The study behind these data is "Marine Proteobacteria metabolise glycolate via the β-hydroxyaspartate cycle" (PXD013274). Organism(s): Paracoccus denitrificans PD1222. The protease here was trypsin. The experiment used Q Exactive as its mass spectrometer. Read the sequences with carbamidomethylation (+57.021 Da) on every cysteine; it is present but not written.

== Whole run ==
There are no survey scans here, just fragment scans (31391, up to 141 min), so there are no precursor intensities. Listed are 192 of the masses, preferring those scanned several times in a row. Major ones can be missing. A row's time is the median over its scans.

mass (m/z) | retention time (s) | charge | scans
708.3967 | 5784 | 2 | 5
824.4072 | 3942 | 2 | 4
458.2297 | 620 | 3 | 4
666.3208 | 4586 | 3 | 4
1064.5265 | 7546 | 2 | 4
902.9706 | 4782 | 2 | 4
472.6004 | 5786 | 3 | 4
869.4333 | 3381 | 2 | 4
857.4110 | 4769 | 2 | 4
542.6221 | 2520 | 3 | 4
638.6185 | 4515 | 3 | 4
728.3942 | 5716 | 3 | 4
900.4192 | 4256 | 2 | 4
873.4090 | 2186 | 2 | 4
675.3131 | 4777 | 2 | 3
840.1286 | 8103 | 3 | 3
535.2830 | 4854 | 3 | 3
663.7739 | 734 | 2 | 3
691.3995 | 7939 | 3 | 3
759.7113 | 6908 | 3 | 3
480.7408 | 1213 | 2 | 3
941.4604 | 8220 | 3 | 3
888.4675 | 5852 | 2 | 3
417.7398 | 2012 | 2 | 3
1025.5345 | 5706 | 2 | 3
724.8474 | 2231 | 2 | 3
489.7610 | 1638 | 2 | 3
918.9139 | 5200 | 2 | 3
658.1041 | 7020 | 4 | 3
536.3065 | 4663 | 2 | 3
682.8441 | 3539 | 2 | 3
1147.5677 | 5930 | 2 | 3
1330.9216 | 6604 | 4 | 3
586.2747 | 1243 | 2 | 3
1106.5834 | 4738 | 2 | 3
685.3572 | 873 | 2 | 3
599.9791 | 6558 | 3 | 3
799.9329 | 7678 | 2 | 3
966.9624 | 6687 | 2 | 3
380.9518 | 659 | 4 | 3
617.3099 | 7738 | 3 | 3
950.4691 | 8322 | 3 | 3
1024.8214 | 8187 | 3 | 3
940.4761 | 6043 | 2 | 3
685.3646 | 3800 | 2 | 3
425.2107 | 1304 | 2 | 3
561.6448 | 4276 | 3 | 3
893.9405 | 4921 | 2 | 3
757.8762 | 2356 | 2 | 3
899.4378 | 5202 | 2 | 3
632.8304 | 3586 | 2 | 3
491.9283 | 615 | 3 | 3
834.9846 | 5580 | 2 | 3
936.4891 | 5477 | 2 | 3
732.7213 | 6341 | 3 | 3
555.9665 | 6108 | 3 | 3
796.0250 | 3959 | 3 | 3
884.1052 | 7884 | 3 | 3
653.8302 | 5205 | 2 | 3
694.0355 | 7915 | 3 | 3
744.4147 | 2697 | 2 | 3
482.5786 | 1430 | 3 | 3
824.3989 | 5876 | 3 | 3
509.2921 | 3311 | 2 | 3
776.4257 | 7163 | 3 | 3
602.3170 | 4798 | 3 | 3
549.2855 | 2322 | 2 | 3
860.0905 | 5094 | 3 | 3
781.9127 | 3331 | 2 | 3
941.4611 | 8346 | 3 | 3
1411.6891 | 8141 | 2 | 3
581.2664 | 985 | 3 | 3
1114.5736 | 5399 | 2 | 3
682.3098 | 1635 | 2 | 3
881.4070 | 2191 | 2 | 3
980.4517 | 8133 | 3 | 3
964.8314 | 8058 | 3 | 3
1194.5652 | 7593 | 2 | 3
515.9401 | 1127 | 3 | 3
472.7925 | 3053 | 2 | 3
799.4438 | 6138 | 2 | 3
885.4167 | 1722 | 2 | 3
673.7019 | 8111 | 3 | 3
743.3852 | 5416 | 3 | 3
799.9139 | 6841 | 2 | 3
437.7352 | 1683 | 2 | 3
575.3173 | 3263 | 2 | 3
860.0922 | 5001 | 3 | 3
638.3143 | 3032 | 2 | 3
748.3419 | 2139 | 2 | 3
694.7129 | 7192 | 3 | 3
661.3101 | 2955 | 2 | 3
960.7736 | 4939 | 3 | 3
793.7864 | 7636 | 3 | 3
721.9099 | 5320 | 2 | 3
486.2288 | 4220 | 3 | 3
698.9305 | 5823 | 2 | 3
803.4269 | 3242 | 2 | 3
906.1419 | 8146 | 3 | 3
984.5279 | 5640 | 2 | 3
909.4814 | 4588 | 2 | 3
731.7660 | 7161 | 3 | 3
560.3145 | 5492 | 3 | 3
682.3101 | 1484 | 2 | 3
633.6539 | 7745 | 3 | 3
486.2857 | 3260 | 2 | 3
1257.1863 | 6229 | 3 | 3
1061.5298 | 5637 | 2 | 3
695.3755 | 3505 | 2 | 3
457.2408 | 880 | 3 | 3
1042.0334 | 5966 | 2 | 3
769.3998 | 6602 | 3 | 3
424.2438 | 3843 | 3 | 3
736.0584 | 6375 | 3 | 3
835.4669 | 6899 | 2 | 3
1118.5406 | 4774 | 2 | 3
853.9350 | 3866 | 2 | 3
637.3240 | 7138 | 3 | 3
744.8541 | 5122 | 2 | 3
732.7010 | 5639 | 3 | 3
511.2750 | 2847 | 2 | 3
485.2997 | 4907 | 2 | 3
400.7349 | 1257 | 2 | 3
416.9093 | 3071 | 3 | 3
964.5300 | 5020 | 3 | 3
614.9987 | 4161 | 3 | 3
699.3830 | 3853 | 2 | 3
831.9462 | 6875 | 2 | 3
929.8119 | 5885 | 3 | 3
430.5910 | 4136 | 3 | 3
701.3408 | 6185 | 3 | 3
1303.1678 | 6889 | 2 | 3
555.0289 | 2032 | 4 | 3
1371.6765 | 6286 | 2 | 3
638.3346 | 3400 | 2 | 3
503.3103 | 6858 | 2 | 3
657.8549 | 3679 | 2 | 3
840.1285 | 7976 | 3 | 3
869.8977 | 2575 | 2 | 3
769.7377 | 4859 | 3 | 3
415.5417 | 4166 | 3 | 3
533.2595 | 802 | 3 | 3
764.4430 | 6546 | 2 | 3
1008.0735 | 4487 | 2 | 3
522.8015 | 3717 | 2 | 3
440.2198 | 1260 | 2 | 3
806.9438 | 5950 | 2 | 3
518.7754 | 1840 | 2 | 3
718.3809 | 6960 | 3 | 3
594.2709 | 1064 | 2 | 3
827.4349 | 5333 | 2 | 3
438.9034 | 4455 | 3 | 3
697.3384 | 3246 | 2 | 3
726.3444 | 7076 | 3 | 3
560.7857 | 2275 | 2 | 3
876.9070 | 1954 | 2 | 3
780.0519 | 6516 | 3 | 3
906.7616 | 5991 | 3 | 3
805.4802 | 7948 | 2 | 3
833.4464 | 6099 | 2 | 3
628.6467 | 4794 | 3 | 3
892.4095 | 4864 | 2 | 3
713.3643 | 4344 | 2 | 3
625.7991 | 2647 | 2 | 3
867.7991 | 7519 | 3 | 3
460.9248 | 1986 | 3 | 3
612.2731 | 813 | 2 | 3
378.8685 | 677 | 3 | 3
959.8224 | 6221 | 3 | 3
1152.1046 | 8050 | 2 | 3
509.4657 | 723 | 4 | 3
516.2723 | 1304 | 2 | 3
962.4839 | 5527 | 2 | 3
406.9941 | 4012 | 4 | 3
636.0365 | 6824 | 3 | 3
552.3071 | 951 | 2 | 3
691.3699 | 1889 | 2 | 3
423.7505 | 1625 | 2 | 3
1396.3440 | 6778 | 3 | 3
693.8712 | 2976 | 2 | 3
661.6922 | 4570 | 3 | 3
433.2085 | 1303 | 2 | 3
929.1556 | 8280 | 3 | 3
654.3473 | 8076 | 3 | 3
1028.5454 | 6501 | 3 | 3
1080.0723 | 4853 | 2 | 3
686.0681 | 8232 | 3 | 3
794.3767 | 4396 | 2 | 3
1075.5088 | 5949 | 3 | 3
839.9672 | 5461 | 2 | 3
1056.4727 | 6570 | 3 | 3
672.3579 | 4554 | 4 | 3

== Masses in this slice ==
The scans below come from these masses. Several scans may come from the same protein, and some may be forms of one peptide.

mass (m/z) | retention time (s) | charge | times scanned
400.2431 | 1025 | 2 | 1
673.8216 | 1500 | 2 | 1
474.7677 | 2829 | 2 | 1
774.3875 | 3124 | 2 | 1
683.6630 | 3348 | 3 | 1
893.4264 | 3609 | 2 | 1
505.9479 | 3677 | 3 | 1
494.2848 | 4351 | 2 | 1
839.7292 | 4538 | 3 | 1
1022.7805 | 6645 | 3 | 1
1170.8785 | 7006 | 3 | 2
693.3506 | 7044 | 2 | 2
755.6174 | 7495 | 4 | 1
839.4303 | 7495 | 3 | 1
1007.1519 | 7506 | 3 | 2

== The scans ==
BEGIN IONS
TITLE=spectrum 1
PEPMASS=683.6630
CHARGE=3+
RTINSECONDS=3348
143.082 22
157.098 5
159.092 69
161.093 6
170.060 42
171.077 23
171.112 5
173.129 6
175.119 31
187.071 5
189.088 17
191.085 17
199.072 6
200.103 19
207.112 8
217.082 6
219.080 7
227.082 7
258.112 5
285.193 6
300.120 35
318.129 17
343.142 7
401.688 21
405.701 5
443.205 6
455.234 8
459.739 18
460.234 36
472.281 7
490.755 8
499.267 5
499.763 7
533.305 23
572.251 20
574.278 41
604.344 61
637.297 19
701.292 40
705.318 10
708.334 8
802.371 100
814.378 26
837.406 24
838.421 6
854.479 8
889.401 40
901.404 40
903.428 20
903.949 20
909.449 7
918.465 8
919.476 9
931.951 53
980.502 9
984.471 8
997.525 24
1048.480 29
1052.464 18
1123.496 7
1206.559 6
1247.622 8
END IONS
Rank 1: WGGATRPTVAYSPMNPGMR
Confidence: 99%
Not ruled out: none close
From: TonB-dependent receptor (Pden_4173, A1B9P3)
Peak annotations: 175.119 [y1] | 460.234 [y4] | 574.278 [y5] | 705.318 [y6] | 802.371 [y7] | 401.688 [y7(2+)] | 889.401 [y8] | 1052.464 [y9] | 1123.496 [y10] | 931.951 [y18(2+)] | 997.525 [b10] | 499.267 [b10(2+)] | 1247.622 [b12] | 443.205 [y4-NH3] | 405.701 [b8-NH3(2+)] | 909.449 [b9-NH3] | 455.234 [b9-NH3(2+)] | 980.502 [b10-NH3] | 490.755 [b10-NH3(2+)] | 171.112 [int(VA)] | 343.142 [int(PMN)] | 159.092 [immonium W]

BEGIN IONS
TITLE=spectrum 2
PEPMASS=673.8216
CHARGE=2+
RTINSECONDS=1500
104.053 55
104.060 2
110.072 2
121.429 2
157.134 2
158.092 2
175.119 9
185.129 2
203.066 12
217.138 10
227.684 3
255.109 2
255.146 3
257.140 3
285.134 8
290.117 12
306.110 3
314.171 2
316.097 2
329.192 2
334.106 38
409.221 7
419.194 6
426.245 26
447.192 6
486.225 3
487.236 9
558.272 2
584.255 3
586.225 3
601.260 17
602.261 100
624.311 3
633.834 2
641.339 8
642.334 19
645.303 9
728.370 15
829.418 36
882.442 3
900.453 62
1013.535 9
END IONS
Rank 1: SDMIATSSQPGPR
Confidence: 90%
Not ruled out: none close
Peak annotations: 175.119 [y1] | 329.192 [y3] | 426.245 [y4] | 641.339 [y6] | 728.370 [y7] | 829.418 [y8] | 900.453 [y9] | 1013.535 [y10] | 203.066 [b2] | 334.106 [b3] | 447.192 [b4] | 158.092 [y1-NH3] | 255.146 [y2-NH3] | 409.221 [y4-NH3] | 624.311 [y6-NH3] | 882.442 [y9-H2O] | 316.097 [b3-H2O] | 601.260 [b6-H2O] | 306.110 [a3] | 419.194 [a4] | 157.134 [int(IA-CO)] | 185.129 [int(IA)] | 104.053 [immonium M]

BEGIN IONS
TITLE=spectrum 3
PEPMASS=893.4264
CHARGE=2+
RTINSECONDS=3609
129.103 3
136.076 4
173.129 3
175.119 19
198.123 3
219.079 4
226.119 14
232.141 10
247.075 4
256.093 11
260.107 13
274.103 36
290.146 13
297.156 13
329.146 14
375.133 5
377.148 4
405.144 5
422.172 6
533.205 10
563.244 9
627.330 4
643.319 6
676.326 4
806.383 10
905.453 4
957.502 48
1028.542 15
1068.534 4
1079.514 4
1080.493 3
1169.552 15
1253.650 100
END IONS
Rank 1: ASDMQPQAPALLSADDR
Confidence: 99%
Not ruled out: none close
From: Uncharacterized protein (Pden_2135, A1B3Y3)
Peak annotations: 175.119 [y1] | 290.146 [y2] | 563.244 [y5] | 676.326 [y6] | 957.502 [y9] | 1028.542 [y10] | 1253.650 [y12] | 627.330 [y12(2+)] | 274.103 [b3] | 405.144 [b4] | 533.205 [b5] | 256.093 [b3-H2O] | 377.148 [a4] | 198.123 [int(QP-CO)] | 219.079 [int(DM-CO)] | 226.119 [int(QP)] | 247.075 [int(DM)] | 260.107 [int(MQ)] | 297.156 [int(PQA)] | 375.133 [int(DMQ)]

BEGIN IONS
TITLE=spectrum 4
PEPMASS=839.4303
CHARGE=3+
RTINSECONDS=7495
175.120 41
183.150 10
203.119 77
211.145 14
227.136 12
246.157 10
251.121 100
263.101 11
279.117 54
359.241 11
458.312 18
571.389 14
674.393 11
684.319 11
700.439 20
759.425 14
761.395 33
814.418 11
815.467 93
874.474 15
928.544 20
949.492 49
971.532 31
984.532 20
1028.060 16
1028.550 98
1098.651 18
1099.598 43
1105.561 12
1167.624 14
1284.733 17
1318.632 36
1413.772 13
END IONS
Rank 1: LFLSHTDLEFDVAGPLTWDAIR
Confidence: 90%
Not ruled out: none close
From: TonB-dependent receptor (Pden_4173, A1B9P3)
Peak annotations: 175.120 [y1] | 359.241 [y3] | 761.395 [y6] | 874.474 [y7] | 971.532 [y8] | 1028.550 [y9] | 1099.598 [y10] | 814.418 [b7] | 1318.632 [b11]

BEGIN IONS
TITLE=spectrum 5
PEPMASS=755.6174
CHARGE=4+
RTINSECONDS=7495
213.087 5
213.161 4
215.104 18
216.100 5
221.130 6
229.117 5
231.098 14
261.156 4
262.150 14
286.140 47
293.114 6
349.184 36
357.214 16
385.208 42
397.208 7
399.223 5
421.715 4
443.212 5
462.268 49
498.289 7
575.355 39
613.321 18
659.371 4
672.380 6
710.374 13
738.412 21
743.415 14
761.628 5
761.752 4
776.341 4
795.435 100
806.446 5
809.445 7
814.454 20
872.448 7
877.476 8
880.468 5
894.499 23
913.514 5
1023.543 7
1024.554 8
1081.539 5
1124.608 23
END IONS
Rank 1: AVDVIDPVAESYEYNTETEVGYLLSSR
Confidence: 99%
Not ruled out: none close
From: DUF481 domain-containing protein (Pden_1551, A1B2A7)
Peak annotations: 262.150 [y2] | 349.184 [y3] | 462.268 [y4] | 575.355 [y5] | 738.412 [y6] | 795.435 [y7] | 894.499 [y8] | 1023.543 [y9] | 1124.608 [y10] | 286.140 [b3] | 385.208 [b4] | 498.289 [b5] | 613.321 [b6] | 710.374 [b7] | 809.445 [b8] | 880.468 [b9] | 877.476 [y8-NH3] | 357.214 [a4] | 213.087 [int(DP)] | 213.161 [int(VI)] | 215.104 [int(VD)] | 216.100 [int(NT)] | 229.117 [int(ID)] | 231.098 [int(TE)] | 293.114 [int(YE)] | 397.208 [int(PVAE)] | 443.212 [int(DVID)] | 1024.554 [y9 13C]

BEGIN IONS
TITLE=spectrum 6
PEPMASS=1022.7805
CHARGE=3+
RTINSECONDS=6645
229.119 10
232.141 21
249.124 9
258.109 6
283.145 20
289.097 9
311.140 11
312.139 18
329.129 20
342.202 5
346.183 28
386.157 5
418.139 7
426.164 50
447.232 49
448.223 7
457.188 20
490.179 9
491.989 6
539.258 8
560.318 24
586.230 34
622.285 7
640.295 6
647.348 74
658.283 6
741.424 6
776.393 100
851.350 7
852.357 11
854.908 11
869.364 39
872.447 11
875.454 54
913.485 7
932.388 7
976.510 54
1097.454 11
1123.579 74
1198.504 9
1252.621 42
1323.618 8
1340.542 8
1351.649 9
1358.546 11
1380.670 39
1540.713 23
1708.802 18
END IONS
Rank 1: FYDLTNDPMTCPACGAEFTVESLTNGR
Confidence: 99%
Not ruled out: none close
From: TIGR02300 family protein (Pden_3675, A1B898)
Peak annotations: 232.141 [y2] | 346.183 [y3] | 447.232 [y4] | 560.318 [y5] | 647.348 [y6] | 776.393 [y7] | 875.454 [y8] | 976.510 [y9] | 1123.579 [y10] | 1252.621 [y11] | 1380.670 [y13] | 1540.713 [y14] | 1708.802 [y16] | 854.908 [y16(2+)] | 311.140 [b2] | 426.164 [b3] | 539.258 [b4] | 640.295 [b5] | 869.364 [b7] | 1097.454 [b9] | 1198.504 [b10] | 1358.546 [b11] | 622.285 [b5-H2O] | 851.350 [b7-H2O] | 1340.542 [b11-H2O] | 283.145 [a2] | 229.119 [int(DL)] | 249.124 [int(FT)] | 258.109 [int(GAE)] | 289.097 [int(ACG)] | 329.129 [int(CPA)] | 418.139 [int(CGAE)] | 457.188 [int(PACGA)] | 490.179 [int(PMTC)] | 586.230 [int(PACGAE)]

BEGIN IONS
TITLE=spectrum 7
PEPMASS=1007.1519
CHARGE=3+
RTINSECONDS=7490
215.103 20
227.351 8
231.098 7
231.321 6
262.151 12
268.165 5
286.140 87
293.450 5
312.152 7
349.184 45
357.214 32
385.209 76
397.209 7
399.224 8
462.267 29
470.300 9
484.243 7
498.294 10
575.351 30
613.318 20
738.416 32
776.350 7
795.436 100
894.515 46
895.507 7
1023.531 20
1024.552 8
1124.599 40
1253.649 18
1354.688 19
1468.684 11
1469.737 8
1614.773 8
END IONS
The same neutral mass as scan 5, at another charge and at about the same time. Shared peaks include that scan's b6, y2, y3, y4, y5, y6, y7 and y10.
Rank 1: AVDVIDPVAESYEYNTETEVGYLLSSR
Confidence: 99%
Not ruled out: none close
From: DUF481 domain-containing protein (Pden_1551, A1B2A7)
Peak annotations: 262.151 [y2] | 349.184 [y3] | 462.267 [y4] | 575.351 [y5] | 738.416 [y6] | 795.436 [y7] | 1124.599 [y10] | 1253.649 [y11] | 1354.688 [y12] | 286.140 [b3] | 385.209 [b4] | 498.294 [b5] | 613.318 [b6] | 1614.773 [y14-NH3] | 357.214 [a4] | 470.300 [a5] | 215.103 [int(VD)] | 231.098 [int(TE)] | 268.165 [int(PVA)] | 397.209 [int(PVAE)] | 484.243 [int(PVAES)]

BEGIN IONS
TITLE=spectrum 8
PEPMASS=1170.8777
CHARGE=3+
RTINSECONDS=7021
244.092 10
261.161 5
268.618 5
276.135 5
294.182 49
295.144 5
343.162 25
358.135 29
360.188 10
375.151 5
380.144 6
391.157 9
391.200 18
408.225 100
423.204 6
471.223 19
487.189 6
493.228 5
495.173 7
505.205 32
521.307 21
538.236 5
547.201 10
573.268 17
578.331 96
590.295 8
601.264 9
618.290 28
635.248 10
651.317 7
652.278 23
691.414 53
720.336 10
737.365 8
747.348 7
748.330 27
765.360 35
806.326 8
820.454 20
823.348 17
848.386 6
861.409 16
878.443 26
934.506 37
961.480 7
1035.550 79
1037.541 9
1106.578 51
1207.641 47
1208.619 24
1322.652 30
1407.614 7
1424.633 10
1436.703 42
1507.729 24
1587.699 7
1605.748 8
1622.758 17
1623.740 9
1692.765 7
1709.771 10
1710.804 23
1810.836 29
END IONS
Rank 1: INDQFFITNDTDYLTSDANDTATNELGLNFK
Confidence: 99%
Not ruled out: none close
From: DUF481 domain-containing protein (Pden_1551, A1B2A7)
Peak annotations: 294.182 [y2] | 408.225 [y3] | 521.307 [y4] | 261.161 [y4(2+)] | 578.331 [y5] | 691.414 [y6] | 820.454 [y7] | 934.506 [y8] | 1035.550 [y9] | 1106.578 [y10] | 1207.641 [y11] | 1322.652 [y12] | 1436.703 [y13] | 1507.729 [y14] | 1622.758 [y15] | 1709.771 [y16] | 1810.836 [y17] | 343.162 [b3] | 471.223 [b4] | 618.290 [b5] | 765.360 [b6] | 878.443 [b7] | 1424.633 [b12] | 1587.699 [b13] | 391.200 [y3-NH3] | 1605.748 [y15-NH3] | 1692.765 [y16-NH3] | 601.264 [b5-NH3] | 747.348 [b6-H2O] | 748.330 [b6-NH3] | 861.409 [b7-NH3] | 961.480 [b8-H2O] | 1407.614 [b12-NH3] | 590.295 [a5] | 737.365 [a6] | 244.092 [int(DQ)] | 276.135 [int(QF)] | 295.144 [int(FF)] | 358.135 [int(NDQ)] | 375.151 [int(TSDA)] | 380.144 [int(TDY)] | 423.204 [int(QFF)] | 493.228 [int(TDYL)] | 495.173 [int(DTDY)] | 505.205 [int(NDQF)]

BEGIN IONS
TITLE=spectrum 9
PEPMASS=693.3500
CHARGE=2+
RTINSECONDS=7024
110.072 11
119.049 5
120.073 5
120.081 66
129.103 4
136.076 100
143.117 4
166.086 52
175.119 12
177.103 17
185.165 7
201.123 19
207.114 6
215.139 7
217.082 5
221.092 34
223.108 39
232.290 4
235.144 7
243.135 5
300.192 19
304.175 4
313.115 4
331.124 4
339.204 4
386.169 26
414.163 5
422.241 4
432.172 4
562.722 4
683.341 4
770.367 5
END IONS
Rank 1: TDNTLGVSLVYGF
Confidence: 99%
Not ruled out: none close
From: DUF481 domain-containing protein (Pden_1551, A1B2A7)
Peak annotations: 166.086 [y1] | 223.108 [y2] | 386.169 [y3] | 217.082 [b2] | 331.124 [b3] | 432.172 [b4] | 313.115 [b3-H2O] | 414.163 [b4-H2O] | 683.341 [b7-H2O] | 770.367 [b8-H2O] | 201.123 [int(SL)] | 215.139 [int(TL)] | 221.092 [int(YG)] | 300.192 [int(VSL)] | 120.081 [immonium F] | 136.076 [immonium Y]

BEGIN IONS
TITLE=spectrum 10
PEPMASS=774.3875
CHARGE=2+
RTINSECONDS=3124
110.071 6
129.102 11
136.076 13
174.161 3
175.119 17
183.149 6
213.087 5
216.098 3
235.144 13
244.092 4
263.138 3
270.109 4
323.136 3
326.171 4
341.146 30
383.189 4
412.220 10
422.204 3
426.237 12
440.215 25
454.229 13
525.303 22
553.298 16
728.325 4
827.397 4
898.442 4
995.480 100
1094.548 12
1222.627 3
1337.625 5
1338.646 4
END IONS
Rank 1: LPDGAVPAVSTSYDR
Confidence: 99%
Not ruled out: none close
From: TonB-dependent receptor (Pden_4173, A1B9P3)
Peak annotations: 175.119 [y1] | 728.325 [y6] | 827.397 [y7] | 898.442 [y8] | 995.480 [y9] | 1094.548 [y10] | 1222.627 [y12] | 1337.625 [y13] | 326.171 [b3] | 383.189 [b4] | 454.229 [b5] | 553.298 [b6] | 183.149 [a2] | 426.237 [a5] | 525.303 [a6] | 213.087 [int(PD)] | 244.092 [int(DGA)] | 270.109 [int(PDG)] | 341.146 [int(PDGA)] | 440.215 [int(PDGAV)] | 136.076 [immonium Y]

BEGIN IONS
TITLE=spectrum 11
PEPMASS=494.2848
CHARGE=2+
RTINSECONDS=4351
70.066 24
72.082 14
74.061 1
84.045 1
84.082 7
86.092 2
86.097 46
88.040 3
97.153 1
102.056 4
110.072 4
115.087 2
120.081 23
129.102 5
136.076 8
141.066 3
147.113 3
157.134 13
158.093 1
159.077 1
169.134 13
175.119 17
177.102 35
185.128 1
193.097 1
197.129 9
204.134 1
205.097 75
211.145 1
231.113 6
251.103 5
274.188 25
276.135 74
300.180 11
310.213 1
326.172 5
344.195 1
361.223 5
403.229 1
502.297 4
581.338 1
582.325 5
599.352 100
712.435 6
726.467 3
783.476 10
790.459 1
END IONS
Rank 1: GFAIPVEVR
Confidence: 99%
Not ruled out: none close
From: NUDIX hydrolase (Pden_0635, A1AZQ3)
Peak annotations: 175.119 [y1] | 274.188 [y2] | 403.229 [y3] | 502.297 [y4] | 599.352 [y5] | 300.180 [y5(2+)] | 712.435 [y6] | 783.476 [y7] | 205.097 [b2] | 276.135 [b3] | 158.093 [y1-NH3] | 581.338 [y5-H2O] | 582.325 [y5-NH3] | 177.102 [a2] | 157.134 [int(AI-CO)] | 169.134 [int(PV-CO)] | 185.128 [int(AI)] | 197.129 [int(PV)] | 211.145 [int(IP)] | 310.213 [int(IPV)] | 326.172 [int(PVE)] | 70.066 [immonium P] | 72.082 [immonium V] | 84.045 [immonium E-H2O] | 86.097 [immonium L/I] | 102.056 [immonium E] | 120.081 [immonium F]

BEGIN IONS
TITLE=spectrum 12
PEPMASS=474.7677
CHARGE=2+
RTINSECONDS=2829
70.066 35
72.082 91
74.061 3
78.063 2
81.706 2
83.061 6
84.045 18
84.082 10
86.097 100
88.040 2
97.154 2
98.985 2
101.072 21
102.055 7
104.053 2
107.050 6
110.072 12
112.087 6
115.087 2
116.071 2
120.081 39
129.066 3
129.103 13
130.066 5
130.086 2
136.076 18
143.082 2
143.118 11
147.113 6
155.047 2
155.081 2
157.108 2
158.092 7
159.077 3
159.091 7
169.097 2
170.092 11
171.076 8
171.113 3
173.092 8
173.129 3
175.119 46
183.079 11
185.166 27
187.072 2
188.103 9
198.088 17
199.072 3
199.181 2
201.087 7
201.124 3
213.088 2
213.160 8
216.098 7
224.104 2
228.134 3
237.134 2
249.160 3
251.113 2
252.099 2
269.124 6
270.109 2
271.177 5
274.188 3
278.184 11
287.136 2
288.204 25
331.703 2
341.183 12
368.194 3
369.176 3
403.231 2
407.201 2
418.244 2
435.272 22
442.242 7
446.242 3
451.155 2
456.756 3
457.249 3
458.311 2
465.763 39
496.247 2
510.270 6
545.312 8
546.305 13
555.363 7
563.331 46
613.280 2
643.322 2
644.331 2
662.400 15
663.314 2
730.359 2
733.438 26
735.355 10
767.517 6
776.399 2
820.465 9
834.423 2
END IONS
Rank 1: QSAVQFLR
Confidence: 99%
Not ruled out: none close
From: Uncharacterized protein (Pden_3599, A1B822)
Peak annotations: 175.119 [y1] | 288.204 [y2] | 435.272 [y3] | 563.331 [y4] | 662.400 [y5] | 331.703 [y5(2+)] | 733.438 [y6] | 820.465 [y7] | 216.098 [b2] | 287.136 [b3] | 157.108 [y1-H2O] | 158.092 [y1-NH3] | 271.177 [y2-NH3] | 418.244 [y3-NH3] | 546.305 [y4-NH3] | 198.088 [b2-H2O] | 199.072 [b2-NH3] | 269.124 [b3-H2O] | 270.109 [b3-NH3] | 368.194 [b4-H2O] | 369.176 [b4-NH3] | 496.247 [b5-H2O] | 643.322 [b6-H2O] | 101.072 [a1] | 188.103 [a2] | 465.763 [precursor-H2O(2+)] | 143.118 [int(AV-CO)] | 159.077 [int(SA)] | 171.113 [int(AV)] | 228.134 [int(VQ)] | 446.242 [int(AVQF)] | 72.082 [immonium V] | 84.045 [immonium Q-NH3] | 86.097 [immonium L/I] | 112.087 [immonium R-NH3] | 120.081 [immonium F]

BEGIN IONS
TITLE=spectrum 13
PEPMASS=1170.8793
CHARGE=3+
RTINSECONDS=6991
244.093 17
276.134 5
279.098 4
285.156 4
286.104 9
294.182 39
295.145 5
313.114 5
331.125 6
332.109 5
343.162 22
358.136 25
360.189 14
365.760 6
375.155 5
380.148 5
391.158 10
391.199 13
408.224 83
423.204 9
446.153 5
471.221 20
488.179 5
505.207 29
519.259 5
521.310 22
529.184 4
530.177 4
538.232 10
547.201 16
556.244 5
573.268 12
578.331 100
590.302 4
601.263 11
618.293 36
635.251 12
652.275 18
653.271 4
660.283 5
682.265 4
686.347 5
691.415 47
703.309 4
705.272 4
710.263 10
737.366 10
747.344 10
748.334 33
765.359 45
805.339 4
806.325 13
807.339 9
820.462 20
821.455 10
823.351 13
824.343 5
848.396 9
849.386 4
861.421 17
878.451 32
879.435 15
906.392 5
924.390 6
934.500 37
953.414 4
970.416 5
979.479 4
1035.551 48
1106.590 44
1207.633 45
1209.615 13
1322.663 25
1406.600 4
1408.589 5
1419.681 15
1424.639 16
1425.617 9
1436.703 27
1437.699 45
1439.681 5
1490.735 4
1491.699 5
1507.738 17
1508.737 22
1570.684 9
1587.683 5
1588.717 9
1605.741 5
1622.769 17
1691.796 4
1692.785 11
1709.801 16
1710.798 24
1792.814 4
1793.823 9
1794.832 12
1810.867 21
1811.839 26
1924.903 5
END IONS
The same precursor as scan 8. Recurring here: scan 8's y10, y11, y12, y13, y14, y15, y16 and y17.
Rank 1: INDQFFITNDTDYLTSDANDTATNELGLNFK
Confidence: 99%
Not ruled out: none close
From: DUF481 domain-containing protein (Pden_1551, A1B2A7)
Peak annotations: 294.182 [y2] | 408.224 [y3] | 521.310 [y4] | 578.331 [y5] | 691.415 [y6] | 820.462 [y7] | 934.500 [y8] | 1035.551 [y9] | 1106.590 [y10] | 1207.633 [y11] | 1322.663 [y12] | 1436.703 [y13] | 1507.738 [y14] | 1622.769 [y15] | 1709.801 [y16] | 1810.867 [y17] | 343.162 [b3] | 471.221 [b4] | 618.293 [b5] | 765.359 [b6] | 878.451 [b7] | 1424.639 [b12] | 391.199 [y3-NH3] | 1419.681 [y13-NH3] | 1605.741 [y15-NH3] | 1691.796 [y16-H2O] | 1692.785 [y16-NH3] | 1793.823 [y17-NH3] | 601.263 [b5-NH3] | 747.344 [b6-H2O] | 748.334 [b6-NH3] | 861.421 [b7-NH3] | 1570.684 [b13-NH3] | 737.366 [a6] | 244.093 [int(DQ)] | 276.134 [int(QF)] | 279.098 [int(DY)] | 285.156 [int(GLN)] | 295.145 [int(FF)] | 313.114 [int(TND-H2O)] | 331.125 [int(TND)] | 332.109 [int(DTD)] | 358.136 [int(NDQ)] | 375.155 [int(TSDA)] | 380.148 [int(TDY)] | 423.204 [int(QFF)] | 446.153 [int(NDTD)] | 505.207 [int(NDQF)] | 538.232 [int(DQFF)] | 1437.699 [y13 13C] | 1508.737 [y14 13C] | 1710.798 [y16 13C] | 1794.832 [y17-NH3 13C]

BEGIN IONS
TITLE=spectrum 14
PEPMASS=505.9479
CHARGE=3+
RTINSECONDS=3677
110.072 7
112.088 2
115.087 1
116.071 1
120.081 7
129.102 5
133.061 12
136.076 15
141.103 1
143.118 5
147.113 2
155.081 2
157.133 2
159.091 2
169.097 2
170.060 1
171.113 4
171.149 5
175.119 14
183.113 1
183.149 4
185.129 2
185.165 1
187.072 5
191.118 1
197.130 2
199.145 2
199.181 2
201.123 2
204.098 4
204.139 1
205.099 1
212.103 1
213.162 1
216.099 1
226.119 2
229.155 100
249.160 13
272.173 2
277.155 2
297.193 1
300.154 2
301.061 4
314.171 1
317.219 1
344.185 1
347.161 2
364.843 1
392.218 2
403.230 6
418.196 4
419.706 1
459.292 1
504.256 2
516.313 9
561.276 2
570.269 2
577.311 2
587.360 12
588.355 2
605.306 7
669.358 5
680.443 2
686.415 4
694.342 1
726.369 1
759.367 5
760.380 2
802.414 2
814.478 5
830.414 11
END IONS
Rank 1: RFEATPGAVALIDR
Confidence: 99%
Not ruled out: none close
From: TonB-dependent receptor (Pden_4173, A1B9P3)
Peak annotations: 175.119 [y1] | 403.230 [y3] | 516.313 [y4] | 686.415 [y6] | 814.478 [y8] | 504.256 [b4] | 605.306 [b5] | 830.414 [b8] | 577.311 [a5] | 226.119 [int(PGA)] | 112.088 [immonium R-NH3] | 120.081 [immonium F]

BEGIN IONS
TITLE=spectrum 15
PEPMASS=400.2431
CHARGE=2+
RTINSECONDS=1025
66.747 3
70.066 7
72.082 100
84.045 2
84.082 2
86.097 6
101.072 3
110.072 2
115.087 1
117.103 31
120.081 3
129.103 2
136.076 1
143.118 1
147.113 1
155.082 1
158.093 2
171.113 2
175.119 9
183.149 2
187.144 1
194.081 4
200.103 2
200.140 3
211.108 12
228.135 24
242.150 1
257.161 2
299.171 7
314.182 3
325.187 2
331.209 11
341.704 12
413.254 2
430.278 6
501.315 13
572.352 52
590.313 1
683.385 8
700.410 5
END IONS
Rank 1: VQAAVGVR
Confidence: 99%
Not ruled out: none close
From: DUF481 domain-containing protein (Pden_1551, A1B2A7)
Peak annotations: 175.119 [y1] | 331.209 [y3] | 430.278 [y4] | 501.315 [y5] | 572.352 [y6] | 700.410 [y7] | 228.135 [b2] | 299.171 [b3] | 158.093 [y1-NH3] | 257.161 [y2-NH3] | 314.182 [y3-NH3] | 413.254 [y4-NH3] | 683.385 [y7-NH3] | 211.108 [b2-NH3] | 200.140 [a2] | 143.118 [int(AV-CO)] | 171.113 [int(AV)] | 200.103 [int(QA)] | 242.150 [int(AAV)] | 72.082 [immonium V] | 84.045 [immonium Q-NH3] | 101.072 [immonium Q]

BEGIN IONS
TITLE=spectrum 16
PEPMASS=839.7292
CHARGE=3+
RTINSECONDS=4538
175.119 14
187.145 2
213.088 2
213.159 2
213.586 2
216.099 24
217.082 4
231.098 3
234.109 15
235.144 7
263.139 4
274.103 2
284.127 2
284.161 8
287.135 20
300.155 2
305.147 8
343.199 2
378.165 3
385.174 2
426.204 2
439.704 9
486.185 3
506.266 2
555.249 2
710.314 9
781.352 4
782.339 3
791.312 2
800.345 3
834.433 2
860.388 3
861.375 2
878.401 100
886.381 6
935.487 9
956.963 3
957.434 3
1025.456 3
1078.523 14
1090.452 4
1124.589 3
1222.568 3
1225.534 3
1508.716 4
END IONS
Rank 1: SQAPSAEEGPAAETLSIPAGSEFDR
Confidence: 90%
Not ruled out: none close
From: Uncharacterized protein (Pden_2135, A1B3Y3)
Peak annotations: 175.119 [y1] | 710.314 [y6] | 781.352 [y7] | 878.401 [y8] | 439.704 [y8(2+)] | 1078.523 [y10] | 216.099 [b2] | 287.135 [b3] | 800.345 [b8] | 1025.456 [b11] | 1225.534 [b13] | 860.388 [y8-H2O] | 861.375 [y8-NH3] | 782.339 [b8-H2O] | 213.088 [int(ET-H2O)] | 217.082 [int(SE)] | 231.098 [int(ET)] | 274.103 [int(GSE)] | 284.127 [int(EGP)] | 385.174 [int(PSAE)]

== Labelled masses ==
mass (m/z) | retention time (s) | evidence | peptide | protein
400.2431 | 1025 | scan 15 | VQAAVGVR | DUF481 domain-containing protein (A1B2A7)
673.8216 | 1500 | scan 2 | SDMIATSSQPGPR | -
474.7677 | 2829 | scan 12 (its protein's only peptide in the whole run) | QSAVQFLR | Uncharacterized protein (A1B822) (rests on one peptide)
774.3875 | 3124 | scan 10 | LPDGAVPAVSTSYDR | TonB-dependent receptor (A1B9P3)
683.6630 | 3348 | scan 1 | WGGATRPTVAYSPMNPGMR | TonB-dependent receptor (A1B9P3)
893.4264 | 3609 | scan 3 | ASDMQPQAPALLSADDR | Uncharacterized protein (A1B3Y3)
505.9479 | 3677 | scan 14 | RFEATPGAVALIDR | TonB-dependent receptor (A1B9P3)
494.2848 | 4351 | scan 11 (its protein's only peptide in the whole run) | GFAIPVEVR | NUDIX hydrolase (A1AZQ3) (rests on one peptide)
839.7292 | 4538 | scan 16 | SQAPSAEEGPAAETLSIPAGSEFDR | Uncharacterized protein (A1B3Y3)
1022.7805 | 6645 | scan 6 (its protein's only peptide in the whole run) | FYDLTNDPMTCPACGAEFTVESLTNGR | TIGR02300 family protein (A1B898) (rests on one peptide)
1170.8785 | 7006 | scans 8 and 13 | INDQFFITNDTDYLTSDANDTATNELGLNFK | DUF481 domain-containing protein (A1B2A7)
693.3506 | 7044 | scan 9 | TDNTLGVSLVYGF | DUF481 domain-containing protein (A1B2A7)
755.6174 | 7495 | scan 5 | AVDVIDPVAESYEYNTETEVGYLLSSR | DUF481 domain-containing protein (A1B2A7)
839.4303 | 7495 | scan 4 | LFLSHTDLEFDVAGPLTWDAIR | TonB-dependent receptor (A1B9P3)
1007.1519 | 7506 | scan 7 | AVDVIDPVAESYEYNTETEVGYLLSSR | DUF481 domain-containing protein (A1B2A7)

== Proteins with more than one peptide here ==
- Scans 1, 4, 10 and 14: 4 peptides of TonB-dependent receptor (Pden_4173, A1B9P3). These scans cover residues 57-70, 248-269 and 435-468 of its 739 residues.
- Scans 3 and 16: 2 peptides of Uncharacterized protein (Pden_2135, A1B3Y3). These scans cover residues 33-74 of its 237 residues.
- Scans 5, 7, 8, 9, 13 and 15: 4 peptides of DUF481 domain-containing protein (Pden_1551, A1B2A7). These scans cover residues 199-206, 210-236, 241-271 and 294-306 of its 306 residues.